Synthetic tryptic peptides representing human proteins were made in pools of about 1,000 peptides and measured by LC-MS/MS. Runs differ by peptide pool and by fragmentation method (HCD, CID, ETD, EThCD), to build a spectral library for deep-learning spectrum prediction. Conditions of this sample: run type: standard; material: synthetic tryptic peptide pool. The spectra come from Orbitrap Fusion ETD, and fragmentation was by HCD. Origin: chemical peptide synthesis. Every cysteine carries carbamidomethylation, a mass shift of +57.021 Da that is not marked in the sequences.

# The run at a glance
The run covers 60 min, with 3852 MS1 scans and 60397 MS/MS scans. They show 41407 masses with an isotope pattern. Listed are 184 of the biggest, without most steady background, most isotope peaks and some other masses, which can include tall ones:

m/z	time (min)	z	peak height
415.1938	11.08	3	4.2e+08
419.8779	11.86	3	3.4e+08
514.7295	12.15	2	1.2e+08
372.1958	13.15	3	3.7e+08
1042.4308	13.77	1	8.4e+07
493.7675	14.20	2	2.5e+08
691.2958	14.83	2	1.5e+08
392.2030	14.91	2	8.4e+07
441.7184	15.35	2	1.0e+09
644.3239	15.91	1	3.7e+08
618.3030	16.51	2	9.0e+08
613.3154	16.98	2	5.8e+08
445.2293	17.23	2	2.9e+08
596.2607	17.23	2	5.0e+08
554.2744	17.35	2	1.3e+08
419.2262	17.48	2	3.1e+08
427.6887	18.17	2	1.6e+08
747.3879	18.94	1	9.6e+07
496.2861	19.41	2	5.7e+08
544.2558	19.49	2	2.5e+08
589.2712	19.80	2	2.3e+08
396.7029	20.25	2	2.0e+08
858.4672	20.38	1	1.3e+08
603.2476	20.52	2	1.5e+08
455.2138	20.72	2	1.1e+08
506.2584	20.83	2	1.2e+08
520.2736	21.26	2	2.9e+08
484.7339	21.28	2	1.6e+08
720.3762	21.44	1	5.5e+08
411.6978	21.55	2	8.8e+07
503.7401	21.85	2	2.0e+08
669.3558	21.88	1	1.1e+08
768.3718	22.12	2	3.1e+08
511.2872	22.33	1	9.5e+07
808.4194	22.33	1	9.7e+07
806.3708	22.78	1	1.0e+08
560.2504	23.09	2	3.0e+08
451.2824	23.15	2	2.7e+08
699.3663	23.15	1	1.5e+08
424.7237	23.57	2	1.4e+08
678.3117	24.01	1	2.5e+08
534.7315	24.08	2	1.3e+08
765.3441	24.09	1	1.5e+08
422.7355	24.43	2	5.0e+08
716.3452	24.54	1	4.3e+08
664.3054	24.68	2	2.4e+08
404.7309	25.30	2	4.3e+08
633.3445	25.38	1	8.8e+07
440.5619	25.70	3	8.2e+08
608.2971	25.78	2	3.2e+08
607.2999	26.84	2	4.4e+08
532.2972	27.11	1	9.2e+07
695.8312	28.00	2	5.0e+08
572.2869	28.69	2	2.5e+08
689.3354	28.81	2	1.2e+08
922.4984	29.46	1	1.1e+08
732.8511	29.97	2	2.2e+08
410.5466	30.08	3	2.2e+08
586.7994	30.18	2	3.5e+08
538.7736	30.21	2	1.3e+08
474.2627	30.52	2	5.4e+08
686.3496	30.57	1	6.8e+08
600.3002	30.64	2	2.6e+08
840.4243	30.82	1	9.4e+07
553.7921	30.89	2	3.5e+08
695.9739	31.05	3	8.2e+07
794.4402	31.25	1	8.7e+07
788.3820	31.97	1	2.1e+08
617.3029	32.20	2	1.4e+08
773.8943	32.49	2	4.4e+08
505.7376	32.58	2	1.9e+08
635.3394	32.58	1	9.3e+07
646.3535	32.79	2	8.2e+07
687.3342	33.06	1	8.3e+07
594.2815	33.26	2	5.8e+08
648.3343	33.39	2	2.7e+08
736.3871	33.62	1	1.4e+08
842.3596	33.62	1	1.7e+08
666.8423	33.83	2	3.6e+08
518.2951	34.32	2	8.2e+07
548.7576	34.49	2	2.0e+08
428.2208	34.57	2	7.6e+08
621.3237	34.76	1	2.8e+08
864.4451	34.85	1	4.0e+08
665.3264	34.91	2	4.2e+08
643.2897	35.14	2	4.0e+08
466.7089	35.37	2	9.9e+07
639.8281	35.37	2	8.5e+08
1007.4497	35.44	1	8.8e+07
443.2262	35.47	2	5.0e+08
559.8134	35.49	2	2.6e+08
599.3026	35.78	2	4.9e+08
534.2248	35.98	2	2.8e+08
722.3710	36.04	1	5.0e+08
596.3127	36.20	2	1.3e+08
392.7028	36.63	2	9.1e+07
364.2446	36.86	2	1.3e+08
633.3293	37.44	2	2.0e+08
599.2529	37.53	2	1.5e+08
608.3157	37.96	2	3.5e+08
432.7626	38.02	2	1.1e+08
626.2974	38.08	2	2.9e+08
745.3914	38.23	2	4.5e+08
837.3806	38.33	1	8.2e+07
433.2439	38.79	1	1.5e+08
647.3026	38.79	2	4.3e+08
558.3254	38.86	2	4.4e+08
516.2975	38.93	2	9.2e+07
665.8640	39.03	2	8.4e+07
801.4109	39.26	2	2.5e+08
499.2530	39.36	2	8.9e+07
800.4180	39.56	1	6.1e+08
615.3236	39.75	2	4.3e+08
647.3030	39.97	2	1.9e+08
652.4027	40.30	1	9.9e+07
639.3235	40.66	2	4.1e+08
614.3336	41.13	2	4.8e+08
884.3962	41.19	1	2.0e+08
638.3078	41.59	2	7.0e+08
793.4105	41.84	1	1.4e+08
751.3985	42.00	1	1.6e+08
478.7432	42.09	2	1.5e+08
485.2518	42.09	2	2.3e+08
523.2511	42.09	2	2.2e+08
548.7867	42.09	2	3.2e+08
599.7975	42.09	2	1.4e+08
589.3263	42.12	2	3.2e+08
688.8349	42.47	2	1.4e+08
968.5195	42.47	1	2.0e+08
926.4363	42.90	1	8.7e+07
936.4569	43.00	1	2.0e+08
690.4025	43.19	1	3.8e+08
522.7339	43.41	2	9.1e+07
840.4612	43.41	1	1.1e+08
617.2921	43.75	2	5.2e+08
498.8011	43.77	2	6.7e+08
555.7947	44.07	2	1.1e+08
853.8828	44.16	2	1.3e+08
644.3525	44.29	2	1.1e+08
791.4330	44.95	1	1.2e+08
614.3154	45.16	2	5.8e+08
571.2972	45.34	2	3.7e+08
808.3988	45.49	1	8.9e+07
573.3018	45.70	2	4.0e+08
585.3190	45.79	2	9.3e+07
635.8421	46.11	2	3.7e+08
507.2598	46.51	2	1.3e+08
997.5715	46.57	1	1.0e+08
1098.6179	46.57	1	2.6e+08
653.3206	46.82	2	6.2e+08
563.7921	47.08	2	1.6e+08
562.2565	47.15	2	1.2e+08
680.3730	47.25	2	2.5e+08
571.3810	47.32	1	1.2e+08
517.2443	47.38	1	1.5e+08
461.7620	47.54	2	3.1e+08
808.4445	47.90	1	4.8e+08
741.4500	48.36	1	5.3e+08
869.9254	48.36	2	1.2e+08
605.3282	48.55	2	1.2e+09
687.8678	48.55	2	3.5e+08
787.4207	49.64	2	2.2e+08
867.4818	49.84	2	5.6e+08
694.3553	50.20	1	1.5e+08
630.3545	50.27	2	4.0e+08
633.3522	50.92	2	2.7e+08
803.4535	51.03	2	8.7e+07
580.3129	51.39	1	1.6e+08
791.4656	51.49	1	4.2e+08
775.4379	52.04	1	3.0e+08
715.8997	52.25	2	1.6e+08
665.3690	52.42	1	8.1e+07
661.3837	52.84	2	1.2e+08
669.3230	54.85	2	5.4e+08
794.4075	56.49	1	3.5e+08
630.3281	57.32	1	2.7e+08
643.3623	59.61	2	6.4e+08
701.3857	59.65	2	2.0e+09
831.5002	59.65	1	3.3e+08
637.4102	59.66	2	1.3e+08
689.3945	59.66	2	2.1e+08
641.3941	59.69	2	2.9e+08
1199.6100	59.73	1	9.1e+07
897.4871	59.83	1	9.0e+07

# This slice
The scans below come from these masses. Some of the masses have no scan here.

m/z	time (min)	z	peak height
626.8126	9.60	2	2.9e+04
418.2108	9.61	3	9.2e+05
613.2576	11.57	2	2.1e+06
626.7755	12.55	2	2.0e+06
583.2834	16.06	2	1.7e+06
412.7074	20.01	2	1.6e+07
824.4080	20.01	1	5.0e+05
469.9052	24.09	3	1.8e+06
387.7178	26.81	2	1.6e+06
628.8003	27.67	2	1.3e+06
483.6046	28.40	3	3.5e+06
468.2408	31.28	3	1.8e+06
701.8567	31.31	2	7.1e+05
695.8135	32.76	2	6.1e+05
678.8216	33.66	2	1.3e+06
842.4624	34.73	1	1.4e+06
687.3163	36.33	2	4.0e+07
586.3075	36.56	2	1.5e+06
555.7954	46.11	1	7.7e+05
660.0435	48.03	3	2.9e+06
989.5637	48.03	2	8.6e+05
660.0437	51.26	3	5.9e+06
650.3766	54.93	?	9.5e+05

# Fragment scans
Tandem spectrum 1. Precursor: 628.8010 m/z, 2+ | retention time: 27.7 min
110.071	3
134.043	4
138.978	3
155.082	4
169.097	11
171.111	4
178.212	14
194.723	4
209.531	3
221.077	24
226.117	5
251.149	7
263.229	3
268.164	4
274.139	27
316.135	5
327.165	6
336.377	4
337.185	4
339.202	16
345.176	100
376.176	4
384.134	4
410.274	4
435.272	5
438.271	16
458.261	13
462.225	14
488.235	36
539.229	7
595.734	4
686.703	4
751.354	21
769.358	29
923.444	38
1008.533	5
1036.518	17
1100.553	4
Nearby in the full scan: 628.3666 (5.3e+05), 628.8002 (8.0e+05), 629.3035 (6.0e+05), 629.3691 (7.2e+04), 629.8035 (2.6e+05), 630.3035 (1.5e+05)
Ion assignments:
- 110.071: immonium H
- 134.043: y1+
- 155.082: PG internal
- 171.111: GL internal
- 221.077: y2+
- 251.149: b2+
- 268.164: PGL internal
- 376.176: b7-H2O++
- 435.272: b4+
- 462.225: b9++
- 488.235: y5+
- 751.354: b7-H2O+
- 769.358: b7+
- 923.444: b9+
- 1008.533: a10+
- 1036.518: b10+
Match: HLIASSCPGLSD - very strong

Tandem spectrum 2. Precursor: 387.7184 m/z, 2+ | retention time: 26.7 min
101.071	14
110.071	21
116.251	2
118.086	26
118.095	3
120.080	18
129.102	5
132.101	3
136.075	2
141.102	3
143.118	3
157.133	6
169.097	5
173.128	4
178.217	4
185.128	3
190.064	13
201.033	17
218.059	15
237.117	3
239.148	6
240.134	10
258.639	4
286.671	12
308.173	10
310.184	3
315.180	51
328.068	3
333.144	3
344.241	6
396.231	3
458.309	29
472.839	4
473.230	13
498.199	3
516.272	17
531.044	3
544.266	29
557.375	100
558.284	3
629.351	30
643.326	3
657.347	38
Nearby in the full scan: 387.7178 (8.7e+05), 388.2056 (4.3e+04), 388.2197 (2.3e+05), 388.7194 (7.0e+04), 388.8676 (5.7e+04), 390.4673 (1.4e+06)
Ion assignments:
- 118.086: y1+
- 157.133: AL-CO internal
- 185.128: AL internal
- 190.064: a2+
- 218.059: b2+
- 237.117: b4++
- 458.309: y4+
- 473.230: b4+
- 516.272: a5+
- 544.266: b5+
- 557.375: y5+
- 629.351: a6+
- 657.347: b6+
Match: GCVRALV - very strong

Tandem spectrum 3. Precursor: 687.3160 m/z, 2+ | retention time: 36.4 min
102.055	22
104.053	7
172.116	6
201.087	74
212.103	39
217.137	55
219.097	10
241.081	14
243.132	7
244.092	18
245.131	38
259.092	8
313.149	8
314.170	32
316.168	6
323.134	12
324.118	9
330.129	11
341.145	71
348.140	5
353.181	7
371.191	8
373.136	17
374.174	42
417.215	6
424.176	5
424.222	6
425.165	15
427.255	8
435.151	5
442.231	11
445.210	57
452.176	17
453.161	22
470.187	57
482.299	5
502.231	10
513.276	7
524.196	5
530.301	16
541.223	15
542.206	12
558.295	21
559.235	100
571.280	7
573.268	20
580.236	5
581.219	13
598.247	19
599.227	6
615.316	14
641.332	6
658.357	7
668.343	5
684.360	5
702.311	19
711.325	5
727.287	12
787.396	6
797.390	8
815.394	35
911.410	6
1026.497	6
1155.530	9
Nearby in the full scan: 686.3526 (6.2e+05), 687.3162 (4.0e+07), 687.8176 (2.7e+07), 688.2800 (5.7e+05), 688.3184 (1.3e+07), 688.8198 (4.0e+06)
Ion assignments:
- 102.055: immonium E
- 104.053: immonium M
- 201.087: y2-H2O+
- 212.103: PN internal
- 217.137: a2+
- 219.097: y2+
- 241.081: EE-H2O internal
- 243.132: LE internal
- 244.092: NE internal
- 245.131: b2+
- 259.092: EE internal
- 314.170: LEA internal
- 323.134: EPN-H2O internal
- 330.129: y3-H2O+
- 341.145: EPN internal
- 348.140: y3+
- 371.191: EALG internal
- 373.136: NEE internal
- 374.174: b3+
- 417.215: a4+
- 427.255: LEAL internal
- 445.210: b4+
- 470.187: EPNE internal
- 530.301: a5+
- 541.223: y5-H2O+
- 542.206: y5-NH3+
- 558.295: b5+
- 559.235: y5+
- 615.316: b6+
- 668.343: b7-H2O+
- 787.396: a8+
- 797.390: b8-H2O+
- 815.394: b8+
- 911.410: y9-H2O+
- 1026.497: b10+
- 1155.530: b11+
Match: MLEALGAEPNEEA - very strong

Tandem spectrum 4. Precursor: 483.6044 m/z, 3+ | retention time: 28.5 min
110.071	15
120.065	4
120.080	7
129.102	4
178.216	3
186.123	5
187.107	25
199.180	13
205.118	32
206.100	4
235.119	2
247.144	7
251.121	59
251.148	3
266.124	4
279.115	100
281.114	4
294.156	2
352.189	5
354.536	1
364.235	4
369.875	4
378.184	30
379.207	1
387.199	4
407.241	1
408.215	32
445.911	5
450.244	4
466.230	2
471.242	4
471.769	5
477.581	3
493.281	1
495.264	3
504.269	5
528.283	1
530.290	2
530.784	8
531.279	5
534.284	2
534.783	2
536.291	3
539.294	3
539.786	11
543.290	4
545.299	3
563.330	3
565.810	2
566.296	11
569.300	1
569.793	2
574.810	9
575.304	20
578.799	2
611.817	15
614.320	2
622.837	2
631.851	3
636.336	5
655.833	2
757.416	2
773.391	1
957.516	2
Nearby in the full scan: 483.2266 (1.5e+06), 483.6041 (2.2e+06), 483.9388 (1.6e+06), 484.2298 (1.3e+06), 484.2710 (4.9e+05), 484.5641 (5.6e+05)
Ion assignments: no ion series assigned
Match: no reliable match

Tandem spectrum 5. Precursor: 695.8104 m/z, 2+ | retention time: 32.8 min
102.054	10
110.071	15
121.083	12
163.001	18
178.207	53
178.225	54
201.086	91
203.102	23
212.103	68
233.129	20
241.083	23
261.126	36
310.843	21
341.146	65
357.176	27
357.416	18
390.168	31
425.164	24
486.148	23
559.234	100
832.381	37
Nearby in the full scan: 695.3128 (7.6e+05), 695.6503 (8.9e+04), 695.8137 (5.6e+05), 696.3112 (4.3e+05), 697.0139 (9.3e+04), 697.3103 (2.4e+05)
Ion assignments:
- 102.054: immonium E
- 201.086: y2-H2O+
- 233.129: a2+
- 261.126: b2+
- 341.146: EPN internal
- 390.168: b3+
- 559.234: y5+
Match: M(ox)LEALGAEPNEEA isolated at M+1 - moderate

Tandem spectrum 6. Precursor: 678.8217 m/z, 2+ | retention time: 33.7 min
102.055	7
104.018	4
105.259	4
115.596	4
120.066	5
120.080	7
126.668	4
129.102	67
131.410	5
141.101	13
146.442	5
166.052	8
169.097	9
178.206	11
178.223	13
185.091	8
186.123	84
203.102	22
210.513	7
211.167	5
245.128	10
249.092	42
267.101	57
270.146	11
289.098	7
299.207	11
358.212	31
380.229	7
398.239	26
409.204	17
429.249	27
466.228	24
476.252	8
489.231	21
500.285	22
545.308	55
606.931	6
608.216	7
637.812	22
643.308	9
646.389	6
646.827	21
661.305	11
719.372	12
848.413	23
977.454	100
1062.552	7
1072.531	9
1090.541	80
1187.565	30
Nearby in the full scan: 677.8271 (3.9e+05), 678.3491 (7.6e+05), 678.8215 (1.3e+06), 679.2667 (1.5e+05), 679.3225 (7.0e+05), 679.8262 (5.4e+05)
Ion assignments:
- 102.055: y1-H2O+
- 120.066: y1+
- 120.080: immonium F
- 203.102: y2-CH4SO+
- 249.092: y2-H2O+
- 267.101: y2+
- 489.231: b8++
- 719.372: b6+
- 848.413: b7+
- 977.454: b8+
- 1062.552: a9+
- 1072.531: b9-H2O+
- 1090.541: b9+
Match: KQLSDFEEIM(ox)T - very strong

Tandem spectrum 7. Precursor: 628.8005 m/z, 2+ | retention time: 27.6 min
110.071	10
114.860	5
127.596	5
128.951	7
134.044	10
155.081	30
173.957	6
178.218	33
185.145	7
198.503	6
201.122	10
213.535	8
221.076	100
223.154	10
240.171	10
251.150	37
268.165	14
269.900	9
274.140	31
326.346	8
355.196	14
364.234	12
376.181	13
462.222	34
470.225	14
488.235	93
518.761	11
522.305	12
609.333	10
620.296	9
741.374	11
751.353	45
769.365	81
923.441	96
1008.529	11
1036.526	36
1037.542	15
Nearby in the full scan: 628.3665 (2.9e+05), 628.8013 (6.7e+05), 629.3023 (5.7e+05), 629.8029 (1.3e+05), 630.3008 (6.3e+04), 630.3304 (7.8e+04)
Same precursor as scan 1 and at about the same time. Recurring here: scan 1's b2+, b7+, b9+, b9++, b10+, y1+, y2+ and y5+.
Ion assignments:
- 110.071: immonium H
- 134.044: y1+
- 155.081: PG internal
- 201.122: LS internal
- 221.076: y2+
- 223.154: a2+
- 251.150: b2+
- 268.165: PGL internal
- 355.196: PGLS internal
- 364.234: b3+
- 376.181: b7-H2O++
- 462.222: b9++
- 470.225: y5-H2O+
- 488.235: y5+
- 518.761: b10++
- 522.305: b5+
- 609.333: b6+
- 741.374: a7+
- 751.353: b7-H2O+
- 769.365: b7+
- 923.441: b9+
- 1008.529: a10+
- 1036.526: b10+
Match: HLIASSCPGLSD - very strong

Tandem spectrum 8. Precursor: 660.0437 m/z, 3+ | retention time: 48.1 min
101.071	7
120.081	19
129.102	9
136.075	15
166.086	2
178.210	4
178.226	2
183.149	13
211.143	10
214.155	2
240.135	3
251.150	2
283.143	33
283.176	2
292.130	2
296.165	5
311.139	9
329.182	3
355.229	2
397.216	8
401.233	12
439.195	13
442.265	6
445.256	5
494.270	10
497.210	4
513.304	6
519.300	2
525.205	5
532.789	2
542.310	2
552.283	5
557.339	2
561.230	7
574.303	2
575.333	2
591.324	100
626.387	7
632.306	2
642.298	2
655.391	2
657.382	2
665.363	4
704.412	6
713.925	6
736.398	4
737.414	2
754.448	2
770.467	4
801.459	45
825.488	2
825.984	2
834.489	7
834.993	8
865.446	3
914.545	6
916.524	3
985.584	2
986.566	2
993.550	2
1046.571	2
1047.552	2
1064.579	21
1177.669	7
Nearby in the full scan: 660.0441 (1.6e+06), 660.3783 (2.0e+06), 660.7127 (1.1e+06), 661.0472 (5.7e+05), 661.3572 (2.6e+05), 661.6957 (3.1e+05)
Ion assignments:
- 101.071: immonium Q
- 120.081: immonium F
- 136.075: immonium Y
- 183.149: LP-CO internal
- 211.143: LP internal
- 251.150: HL internal
- 283.143: a2+
- 292.130: YQ internal
- 296.165: y5++
- 311.139: b2+
- 329.182: AEK internal
- 397.216: y3+
- 401.233: y7++
- 439.195: b3+
- 442.265: LAEK internal
- 445.256: LPPH internal
- 494.270: y4+
- 532.789: b9++
- 542.310: PLPPH internal
- 552.283: b4+
- 557.339: y10++
- 574.303: y5-NH3+
- 591.324: y5+
- 655.391: PLPPHL internal
- 657.382: y12++
- 665.363: b5+
- 704.412: y6+
- 713.925: y13++
- 736.398: b6+
- 770.467: y14++
- 801.459: y7+
- 825.488: y15-H2O++
- 825.984: y15-NH3++
- 834.489: y15++
- 834.993: y15++ iso1
- 865.446: b7+
- 914.545: y8+
- 916.524: b16++
- 985.584: y9+
- 993.550: b8+
- 1046.571: b9-H2O+
- 1047.552: b9-NH3+
- 1064.579: b9+
- 1177.669: b10+
Match: FYQLLAEKALPLPPHLQ - very strong

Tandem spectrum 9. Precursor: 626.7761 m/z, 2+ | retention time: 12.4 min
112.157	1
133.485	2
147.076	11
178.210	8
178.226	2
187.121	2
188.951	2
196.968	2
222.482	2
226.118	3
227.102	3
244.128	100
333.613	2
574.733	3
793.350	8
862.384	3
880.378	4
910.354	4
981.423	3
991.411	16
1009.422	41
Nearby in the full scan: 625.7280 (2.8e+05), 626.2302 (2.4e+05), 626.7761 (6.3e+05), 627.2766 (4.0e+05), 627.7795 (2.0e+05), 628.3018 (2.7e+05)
Ion assignments:
- 147.076: y1+
- 226.118: y2-H2O+
- 227.102: y2-NH3+
- 244.128: y2+
- 793.350: b8+
- 880.378: b9+
- 981.423: a10+
- 991.411: b10-H2O+
- 1009.422: b10+
Match: VPGEHSDASEPQ - strong

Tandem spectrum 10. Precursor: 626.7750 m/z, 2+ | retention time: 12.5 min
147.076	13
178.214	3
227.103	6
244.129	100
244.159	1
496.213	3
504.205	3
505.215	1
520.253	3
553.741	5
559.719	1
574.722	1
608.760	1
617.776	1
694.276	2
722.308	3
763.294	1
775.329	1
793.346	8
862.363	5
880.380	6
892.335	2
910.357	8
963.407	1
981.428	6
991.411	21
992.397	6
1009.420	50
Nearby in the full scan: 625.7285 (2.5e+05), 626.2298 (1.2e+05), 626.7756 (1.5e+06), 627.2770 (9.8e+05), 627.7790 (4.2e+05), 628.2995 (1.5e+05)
Same precursor as scan 9 and at about the same time. Shared peaks include scan 9's b8+, b9+, b10+, y1+ and y2+.
Ion assignments:
- 147.076: y1+
- 227.103: y2-NH3+
- 244.129: y2+
- 496.213: b10-H2O++
- 505.215: b10++
- 520.253: b5+
- 553.741: b11++
- 617.776: parent-H2O++
- 722.308: b7+
- 775.329: b8-H2O+
- 793.346: b8+
- 862.363: b9-H2O+
- 880.380: b9+
- 981.428: a10+
- 991.411: b10-H2O+
- 1009.420: b10+
Match: VPGEHSDASEPQ - very strong

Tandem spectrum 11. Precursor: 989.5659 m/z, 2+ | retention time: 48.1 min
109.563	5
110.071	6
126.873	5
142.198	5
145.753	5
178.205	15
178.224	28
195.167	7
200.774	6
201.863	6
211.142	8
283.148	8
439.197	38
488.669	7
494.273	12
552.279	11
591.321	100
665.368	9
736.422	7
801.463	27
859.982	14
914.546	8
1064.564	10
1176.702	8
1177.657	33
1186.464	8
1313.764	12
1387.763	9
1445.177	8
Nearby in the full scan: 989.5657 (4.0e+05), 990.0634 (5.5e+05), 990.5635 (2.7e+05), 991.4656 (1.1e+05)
Same neutral mass as scan 8, at another charge and at about the same time. Shared peaks include scan 8's b4+, b5+, b9+, b10+, y4+, y5+, y7+ and y8+.
Ion assignments:
- 110.071: immonium H
- 211.142: LP internal
- 283.148: a2+
- 439.197: b3+
- 494.273: y4+
- 552.279: b4+
- 591.321: y5+
- 665.368: b5+
- 801.463: y7+
- 859.982: b15++
- 914.546: y8+
- 1064.564: b9+
- 1177.657: b10+
- 1313.764: y12+
Match: FYQLLAEKALPLPPHLQ - very strong

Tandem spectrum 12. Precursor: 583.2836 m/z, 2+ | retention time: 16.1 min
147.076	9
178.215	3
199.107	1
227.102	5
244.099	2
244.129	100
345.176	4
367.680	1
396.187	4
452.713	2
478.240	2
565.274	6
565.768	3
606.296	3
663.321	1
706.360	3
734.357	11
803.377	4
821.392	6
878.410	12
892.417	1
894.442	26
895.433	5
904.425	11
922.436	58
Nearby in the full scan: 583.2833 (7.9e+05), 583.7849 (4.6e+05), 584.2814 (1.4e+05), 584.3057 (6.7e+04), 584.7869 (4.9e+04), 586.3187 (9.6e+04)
Ion assignments:
- 147.076: y1+
- 199.107: TP internal
- 227.102: y2-NH3+
- 244.129: y2+
- 345.176: y3+
- 367.680: b8++
- 452.713: b10-H2O++
- 478.240: b4+
- 606.296: b6+
- 663.321: b7+
- 706.360: a8+
- 734.357: b8+
- 803.377: b9-H2O+
- 821.392: b9+
- 894.442: a10+
- 904.425: b10-H2O+
- 922.436: b10+
Match: SFRSGAGASTPQ - weak; else SRFSGAGASTPQ - very weak

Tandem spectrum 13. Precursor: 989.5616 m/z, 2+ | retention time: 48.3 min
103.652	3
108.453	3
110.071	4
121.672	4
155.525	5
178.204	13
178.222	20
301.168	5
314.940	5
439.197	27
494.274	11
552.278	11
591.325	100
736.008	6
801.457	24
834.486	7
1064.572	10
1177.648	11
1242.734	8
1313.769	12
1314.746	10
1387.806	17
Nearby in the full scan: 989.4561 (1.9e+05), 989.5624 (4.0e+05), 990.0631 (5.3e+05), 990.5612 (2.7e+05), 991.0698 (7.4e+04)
The same neutral mass as scan 8, in a different charge state and at about the same time. Recurring here: that scan's b3+, b4+, b9+, b10+, y4+, y5+, y7+ and y15++.
Ion assignments:
- 110.071: immonium H
- 439.197: b3+
- 494.274: y4+
- 552.278: b4+
- 591.325: y5+
- 801.457: y7+
- 834.486: y15++
- 1064.572: b9+
- 1177.648: b10+
- 1242.734: y11+
- 1313.769: y12+
- 1387.806: b12+
Match: FYQLLAEKALPLPPHLQ - very strong

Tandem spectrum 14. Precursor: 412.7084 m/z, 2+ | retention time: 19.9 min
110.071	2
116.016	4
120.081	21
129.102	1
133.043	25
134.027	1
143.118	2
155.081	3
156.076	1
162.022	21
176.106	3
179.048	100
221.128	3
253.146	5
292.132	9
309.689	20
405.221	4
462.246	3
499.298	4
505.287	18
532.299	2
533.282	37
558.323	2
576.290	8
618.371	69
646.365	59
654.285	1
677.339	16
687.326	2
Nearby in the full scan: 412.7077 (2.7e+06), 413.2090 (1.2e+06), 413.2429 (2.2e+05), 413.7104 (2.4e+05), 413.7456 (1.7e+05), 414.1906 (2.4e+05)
Ion assignments:
- 120.081: immonium F
- 133.043: immonium C(cam)
- 179.048: y1+
- 221.128: a2+
- 292.132: y2+
- 405.221: b3+
- 462.246: b4+
- 505.287: a5+
- 533.282: b5+
- 576.290: y5+
- 618.371: a6+
- 646.365: b6+
- 677.339: y6+
Match: FTRGALC - very strong

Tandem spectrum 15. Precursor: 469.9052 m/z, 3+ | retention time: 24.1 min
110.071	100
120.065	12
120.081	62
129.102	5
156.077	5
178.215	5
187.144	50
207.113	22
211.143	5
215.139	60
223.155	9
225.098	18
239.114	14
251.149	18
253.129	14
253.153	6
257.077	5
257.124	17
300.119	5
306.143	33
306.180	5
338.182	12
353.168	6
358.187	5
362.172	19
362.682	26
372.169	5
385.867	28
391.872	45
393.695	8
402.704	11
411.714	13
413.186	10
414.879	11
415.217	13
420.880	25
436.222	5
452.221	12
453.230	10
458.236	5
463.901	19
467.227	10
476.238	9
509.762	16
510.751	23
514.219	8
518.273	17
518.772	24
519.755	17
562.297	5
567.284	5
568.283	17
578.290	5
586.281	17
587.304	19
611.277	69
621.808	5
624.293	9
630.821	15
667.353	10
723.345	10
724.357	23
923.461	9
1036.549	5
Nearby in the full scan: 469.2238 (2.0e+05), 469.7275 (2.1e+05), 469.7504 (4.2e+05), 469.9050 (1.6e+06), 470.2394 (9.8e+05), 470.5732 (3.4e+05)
Ion assignments:
- 110.071: immonium H
- 120.065: y1+
- 120.081: immonium F
- 187.144: LT-CO internal
- 207.113: a2+
- 215.139: LT internal
- 223.155: HL-CO internal
- 225.098: SH internal
- 239.114: y2-H2O+
- 251.149: HL internal
- 257.124: y2+
- 338.182: SHL internal
- 353.168: y6-H2O++
- 362.172: y6++
- 372.169: b3+
- 391.872: y10+++
- 402.704: b7-H2O++
- 411.714: b7++
- 420.880: y11+++
- 453.230: y8-H2O++
- 463.901: parent-H2O+++
- 467.227: b8-H2O++
- 476.238: b8++
- 509.762: y9-H2O++
- 510.751: b9-H2O++
- 518.772: y9++
- 519.755: b9++
- 567.284: b10-H2O++
- 568.283: b5-H2O+
- 578.290: y10-H2O++
- 586.281: y5+
- 587.304: y10++
- 621.808: y11-H2O++
- 630.821: y11++
- 667.353: b6-H2O+
- 723.345: y6+
- 923.461: y8+
- 1036.549: y9+
Match: FSHLTVHESIHT - very strong

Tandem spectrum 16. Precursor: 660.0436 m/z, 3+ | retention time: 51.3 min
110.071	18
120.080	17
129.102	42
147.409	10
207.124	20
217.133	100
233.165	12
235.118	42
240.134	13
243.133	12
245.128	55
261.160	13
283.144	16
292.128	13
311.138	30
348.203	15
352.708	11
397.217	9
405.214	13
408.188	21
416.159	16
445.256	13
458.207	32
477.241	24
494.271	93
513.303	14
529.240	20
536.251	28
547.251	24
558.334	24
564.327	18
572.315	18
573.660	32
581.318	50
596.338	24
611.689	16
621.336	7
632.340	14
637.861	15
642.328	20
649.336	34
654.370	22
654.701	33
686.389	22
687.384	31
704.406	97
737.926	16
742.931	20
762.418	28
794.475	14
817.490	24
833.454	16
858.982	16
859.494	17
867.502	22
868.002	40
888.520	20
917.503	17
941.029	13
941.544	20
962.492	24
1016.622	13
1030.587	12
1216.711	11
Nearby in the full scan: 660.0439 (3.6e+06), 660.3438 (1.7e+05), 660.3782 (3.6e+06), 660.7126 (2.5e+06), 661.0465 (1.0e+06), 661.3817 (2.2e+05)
Ion assignments:
- 110.071: immonium H
- 120.080: immonium F
- 243.133: y2-NH3+
- 283.144: a2+
- 311.138: b2+
- 348.203: PHL internal
- 352.708: y6++
- 397.217: y3+
- 405.214: YQL internal
- 445.256: LPPH internal
- 477.241: y4-NH3+
- 494.271: y4+
- 637.861: b11++
- 654.370: parent-NH3+++
- 654.701: parent-NH3+++ iso1
- 687.384: y6-NH3+
- 704.406: y6+
- 742.931: b13++
Match: FYQLLAEKALPLPPHLQ - weak; else FYQLLAEKAPLLPPHLQ - very weak

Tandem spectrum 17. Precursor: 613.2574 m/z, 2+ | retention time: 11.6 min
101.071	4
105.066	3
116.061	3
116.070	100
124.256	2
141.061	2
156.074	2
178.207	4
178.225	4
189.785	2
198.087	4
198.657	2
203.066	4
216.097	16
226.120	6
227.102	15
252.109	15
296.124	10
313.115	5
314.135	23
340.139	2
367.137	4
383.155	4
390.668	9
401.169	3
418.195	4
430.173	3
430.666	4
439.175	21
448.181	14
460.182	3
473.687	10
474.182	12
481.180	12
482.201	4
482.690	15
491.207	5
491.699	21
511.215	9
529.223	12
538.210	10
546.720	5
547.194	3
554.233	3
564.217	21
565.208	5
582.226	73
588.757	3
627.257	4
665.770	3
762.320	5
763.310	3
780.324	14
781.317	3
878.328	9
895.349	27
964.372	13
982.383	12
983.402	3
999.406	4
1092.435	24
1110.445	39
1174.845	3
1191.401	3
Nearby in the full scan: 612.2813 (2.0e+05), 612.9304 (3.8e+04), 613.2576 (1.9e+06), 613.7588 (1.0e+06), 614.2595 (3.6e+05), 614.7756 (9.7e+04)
Ion assignments:
- 101.071: immonium Q
- 116.070: y1+
- 198.087: NT-H2O internal
- 203.066: DS internal
- 216.097: NT internal
- 226.120: y2-H2O+
- 227.102: y2-NH3+
- 252.109: b2+
- 314.135: y3-NH3+
- 340.139: b6++
- 367.137: b3+
- 390.668: b7++
- 401.169: PTDS internal
- 439.175: b8-H2O++
- 448.181: b8++
- 481.180: b4+
- 482.690: b9-H2O++
- 491.699: b9++
- 529.223: y5-H2O+
- 546.720: b10-H2O++
- 554.233: a5+
- 564.217: b5-H2O+
- 565.208: b5-NH3+
- 582.226: b5+
- 627.257: y6-NH3+
- 762.320: b7-H2O+
- 763.310: b7-NH3+
- 780.324: b7+
- 878.328: b8-NH3+
- 895.349: b8+
- 964.372: b9-H2O+
- 982.383: b9+
- 1092.435: b10-H2O+
- 1110.445: b10+
Match: NHDNTPTDSQP - very strong

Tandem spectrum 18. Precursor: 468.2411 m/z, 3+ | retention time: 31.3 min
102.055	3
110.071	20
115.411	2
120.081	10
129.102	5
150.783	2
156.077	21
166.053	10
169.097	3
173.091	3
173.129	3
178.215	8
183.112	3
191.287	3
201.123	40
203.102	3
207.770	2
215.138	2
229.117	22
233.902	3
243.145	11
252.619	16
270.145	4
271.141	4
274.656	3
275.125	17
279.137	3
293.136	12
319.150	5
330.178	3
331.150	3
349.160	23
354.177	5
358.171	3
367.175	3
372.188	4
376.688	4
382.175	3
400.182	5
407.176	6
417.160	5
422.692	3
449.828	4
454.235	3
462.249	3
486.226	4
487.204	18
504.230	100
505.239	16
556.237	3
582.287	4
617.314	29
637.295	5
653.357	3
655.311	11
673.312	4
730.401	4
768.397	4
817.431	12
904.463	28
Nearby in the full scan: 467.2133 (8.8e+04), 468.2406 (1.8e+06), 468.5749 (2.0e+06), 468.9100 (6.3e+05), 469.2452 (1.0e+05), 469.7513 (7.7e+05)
Ion assignments:
- 102.055: immonium E
- 110.071: immonium H
- 156.077: y1+
- 201.123: a2+
- 229.117: b2+
- 252.619: y4++
- 271.141: GGGV internal
- 275.125: y2-H2O+
- 293.136: y2+
- 349.160: PNH internal
- 372.188: a5+
- 382.175: b5-H2O+
- 400.182: b5+
- 407.176: y3+
- 462.249: LPNH internal
- 487.204: y4-NH3+
- 504.230: y4+
- 617.314: y5+
- 655.311: b8-H2O+
- 673.312: b8+
- 730.401: y6+
- 817.431: y7+
- 904.463: y8+
Match: VEGGGVSSLLPNHH - very strong

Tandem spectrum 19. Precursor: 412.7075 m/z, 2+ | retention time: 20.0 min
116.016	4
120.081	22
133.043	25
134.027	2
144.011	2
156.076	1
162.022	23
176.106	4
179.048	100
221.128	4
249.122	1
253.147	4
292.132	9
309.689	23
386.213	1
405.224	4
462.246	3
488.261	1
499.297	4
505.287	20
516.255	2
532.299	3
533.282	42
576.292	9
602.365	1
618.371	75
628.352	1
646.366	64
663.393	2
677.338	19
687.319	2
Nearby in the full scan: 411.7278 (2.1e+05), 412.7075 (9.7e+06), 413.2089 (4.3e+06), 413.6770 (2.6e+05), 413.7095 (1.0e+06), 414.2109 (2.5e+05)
Same precursor as scan 14 and at about the same time. Recurring here: scan 14's b3+, b4+, b5+, b6+, y1+, y2+, y5+ and y6+.
Ion assignments:
- 120.081: immonium F
- 133.043: immonium C(cam)
- 179.048: y1+
- 221.128: a2+
- 249.122: b2+
- 292.132: y2+
- 386.213: TRGA internal
- 405.224: b3+
- 462.246: b4+
- 505.287: a5+
- 516.255: b5-NH3+
- 533.282: b5+
- 576.292: y5+
- 618.371: a6+
- 628.352: b6-H2O+
- 646.366: b6+
- 677.338: y6+
Match: FTRGALC - very strong

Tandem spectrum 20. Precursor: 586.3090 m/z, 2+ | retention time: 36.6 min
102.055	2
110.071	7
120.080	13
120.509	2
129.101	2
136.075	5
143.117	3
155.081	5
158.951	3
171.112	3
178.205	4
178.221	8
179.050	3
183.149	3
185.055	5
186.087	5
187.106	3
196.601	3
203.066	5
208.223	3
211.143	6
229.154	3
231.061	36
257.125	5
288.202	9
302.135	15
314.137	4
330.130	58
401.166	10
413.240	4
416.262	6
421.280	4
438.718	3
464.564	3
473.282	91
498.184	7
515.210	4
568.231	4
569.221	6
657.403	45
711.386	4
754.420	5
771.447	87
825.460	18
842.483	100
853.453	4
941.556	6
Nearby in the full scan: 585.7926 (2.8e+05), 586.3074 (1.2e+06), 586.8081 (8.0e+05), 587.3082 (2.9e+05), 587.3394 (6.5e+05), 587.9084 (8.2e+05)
Ion assignments:
- 143.117: VA-CO internal
- 171.112: VA internal
- 186.087: AN internal
- 203.066: a2+
- 231.061: b2+
- 257.125: ANA internal
- 288.202: y2+
- 302.135: a3+
- 330.130: b3+
- 401.166: b4+
- 416.262: y3+
- 473.282: y4+
- 498.184: b5-NH3+
- 515.210: b5+
- 568.231: b6-H2O+
- 569.221: b6-NH3+
- 657.403: y6+
- 754.420: y7-NH3+
- 771.447: y7+
- 825.460: y8-NH3+
- 842.483: y8+
- 941.556: y9+
Match: DDVANALGQRL - very strong

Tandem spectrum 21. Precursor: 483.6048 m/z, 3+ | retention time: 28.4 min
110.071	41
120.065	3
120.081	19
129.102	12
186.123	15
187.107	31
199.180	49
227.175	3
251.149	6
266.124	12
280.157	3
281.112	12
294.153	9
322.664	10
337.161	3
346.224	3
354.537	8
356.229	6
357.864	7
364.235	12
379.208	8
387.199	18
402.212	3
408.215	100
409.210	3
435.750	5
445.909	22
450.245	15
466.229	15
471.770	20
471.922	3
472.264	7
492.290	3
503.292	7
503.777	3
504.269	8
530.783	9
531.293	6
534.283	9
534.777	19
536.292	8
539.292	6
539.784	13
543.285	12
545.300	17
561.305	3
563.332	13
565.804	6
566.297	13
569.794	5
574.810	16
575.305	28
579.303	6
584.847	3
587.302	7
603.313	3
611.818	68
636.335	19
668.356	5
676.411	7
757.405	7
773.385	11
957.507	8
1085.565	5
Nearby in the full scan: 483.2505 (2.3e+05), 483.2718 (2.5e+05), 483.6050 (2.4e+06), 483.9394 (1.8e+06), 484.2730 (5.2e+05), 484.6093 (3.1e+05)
Ion assignments:
- 110.071: immonium H
- 187.107: y2+
- 503.777: b8++
- 530.783: b9-NH3++
- 531.293: y10-NH3++
- 539.292: b9++
- 565.804: b10-H2O++
- 566.297: b10-NH3++
- 574.810: b10++
Match: QIQERLHTAALPA isolated at M+1 - very weak; else LLM(ox)PRTAALGVSFG - very weak

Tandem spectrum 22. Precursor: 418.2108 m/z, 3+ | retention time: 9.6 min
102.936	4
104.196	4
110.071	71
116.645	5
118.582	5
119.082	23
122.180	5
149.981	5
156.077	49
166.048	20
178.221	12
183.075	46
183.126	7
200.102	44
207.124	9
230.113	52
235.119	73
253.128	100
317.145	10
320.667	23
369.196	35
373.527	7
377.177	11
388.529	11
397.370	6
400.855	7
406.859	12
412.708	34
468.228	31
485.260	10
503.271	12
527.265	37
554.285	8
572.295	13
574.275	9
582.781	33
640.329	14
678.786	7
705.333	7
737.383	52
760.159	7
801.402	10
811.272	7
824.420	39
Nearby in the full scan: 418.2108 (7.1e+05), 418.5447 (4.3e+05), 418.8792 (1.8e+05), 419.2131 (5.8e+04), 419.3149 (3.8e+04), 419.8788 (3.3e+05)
Ion assignments:
- 110.071: immonium H
- 156.077: y1+
- 183.075: b2-NH3+
- 200.102: b2+
- 230.113: QT internal
- 235.119: y2-H2O+
- 253.128: y2+
- 317.145: TQS internal
- 320.667: y5++
- 369.196: y6++
- 412.708: y7++
- 468.228: y8-NH3++
- 485.260: y4-H2O+
- 503.271: y4+
- 527.265: y9++
- 582.781: y10-NH3++
- 640.329: y5+
- 737.383: y6+
- 824.420: y7+
Match: AQTQSPHLHPH - very strong

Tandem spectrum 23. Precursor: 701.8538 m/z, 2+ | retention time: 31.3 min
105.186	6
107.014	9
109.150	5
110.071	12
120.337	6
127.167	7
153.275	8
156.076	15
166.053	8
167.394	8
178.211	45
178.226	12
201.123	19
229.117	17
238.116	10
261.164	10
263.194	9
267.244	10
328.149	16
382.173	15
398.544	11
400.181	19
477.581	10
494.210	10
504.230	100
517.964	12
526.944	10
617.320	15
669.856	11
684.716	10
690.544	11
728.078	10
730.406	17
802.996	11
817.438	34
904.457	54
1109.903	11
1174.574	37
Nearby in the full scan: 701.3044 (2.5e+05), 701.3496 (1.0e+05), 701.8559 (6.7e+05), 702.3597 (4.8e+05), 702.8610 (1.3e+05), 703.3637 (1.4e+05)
The same neutral mass as scan 18, at another charge and at about the same time. The peaks in common include that scan's b2+, b5+, y1+, y4+, y5+, y6+, y7+ and y8+.
Ion assignments:
- 110.071: immonium H
- 156.076: y1+
- 201.123: a2+
- 229.117: b2+
- 382.173: b5-H2O+
- 400.181: b5+
- 504.230: y4+
- 617.320: y5+
- 730.406: y6+
- 817.438: y7+
- 904.457: y8+
- 1174.574: y12+
Match: VEGGGVSSLLPNHH - very strong

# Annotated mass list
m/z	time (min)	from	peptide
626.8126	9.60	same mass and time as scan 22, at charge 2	AQTQSPHLHPH
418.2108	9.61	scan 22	AQTQSPHLHPH
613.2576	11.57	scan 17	NHDNTPTDSQP
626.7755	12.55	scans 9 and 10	VPGEHSDASEPQ
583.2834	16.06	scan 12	SFRSGAGASTPQ (uncertain)
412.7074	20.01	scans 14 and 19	FTRGALC
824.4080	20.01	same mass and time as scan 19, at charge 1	FTRGALC
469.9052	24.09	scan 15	FSHLTVHESIHT
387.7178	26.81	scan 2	GCVRALV
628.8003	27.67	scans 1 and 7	HLIASSCPGLSD
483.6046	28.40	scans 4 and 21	QIQERLHTAALPA isolated at M+1 (only a guess)
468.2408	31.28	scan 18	VEGGGVSSLLPNHH
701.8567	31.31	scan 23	VEGGGVSSLLPNHH
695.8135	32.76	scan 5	M(ox)LEALGAEPNEEA isolated at M+1 (uncertain)
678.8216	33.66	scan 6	KQLSDFEEIM(ox)T
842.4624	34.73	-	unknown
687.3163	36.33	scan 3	MLEALGAEPNEEA
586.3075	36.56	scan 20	DDVANALGQRL
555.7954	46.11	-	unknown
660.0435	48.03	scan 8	FYQLLAEKALPLPPHLQ
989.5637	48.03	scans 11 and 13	FYQLLAEKALPLPPHLQ
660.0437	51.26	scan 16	FYQLLAEKALPLPPHLQ (only a guess)
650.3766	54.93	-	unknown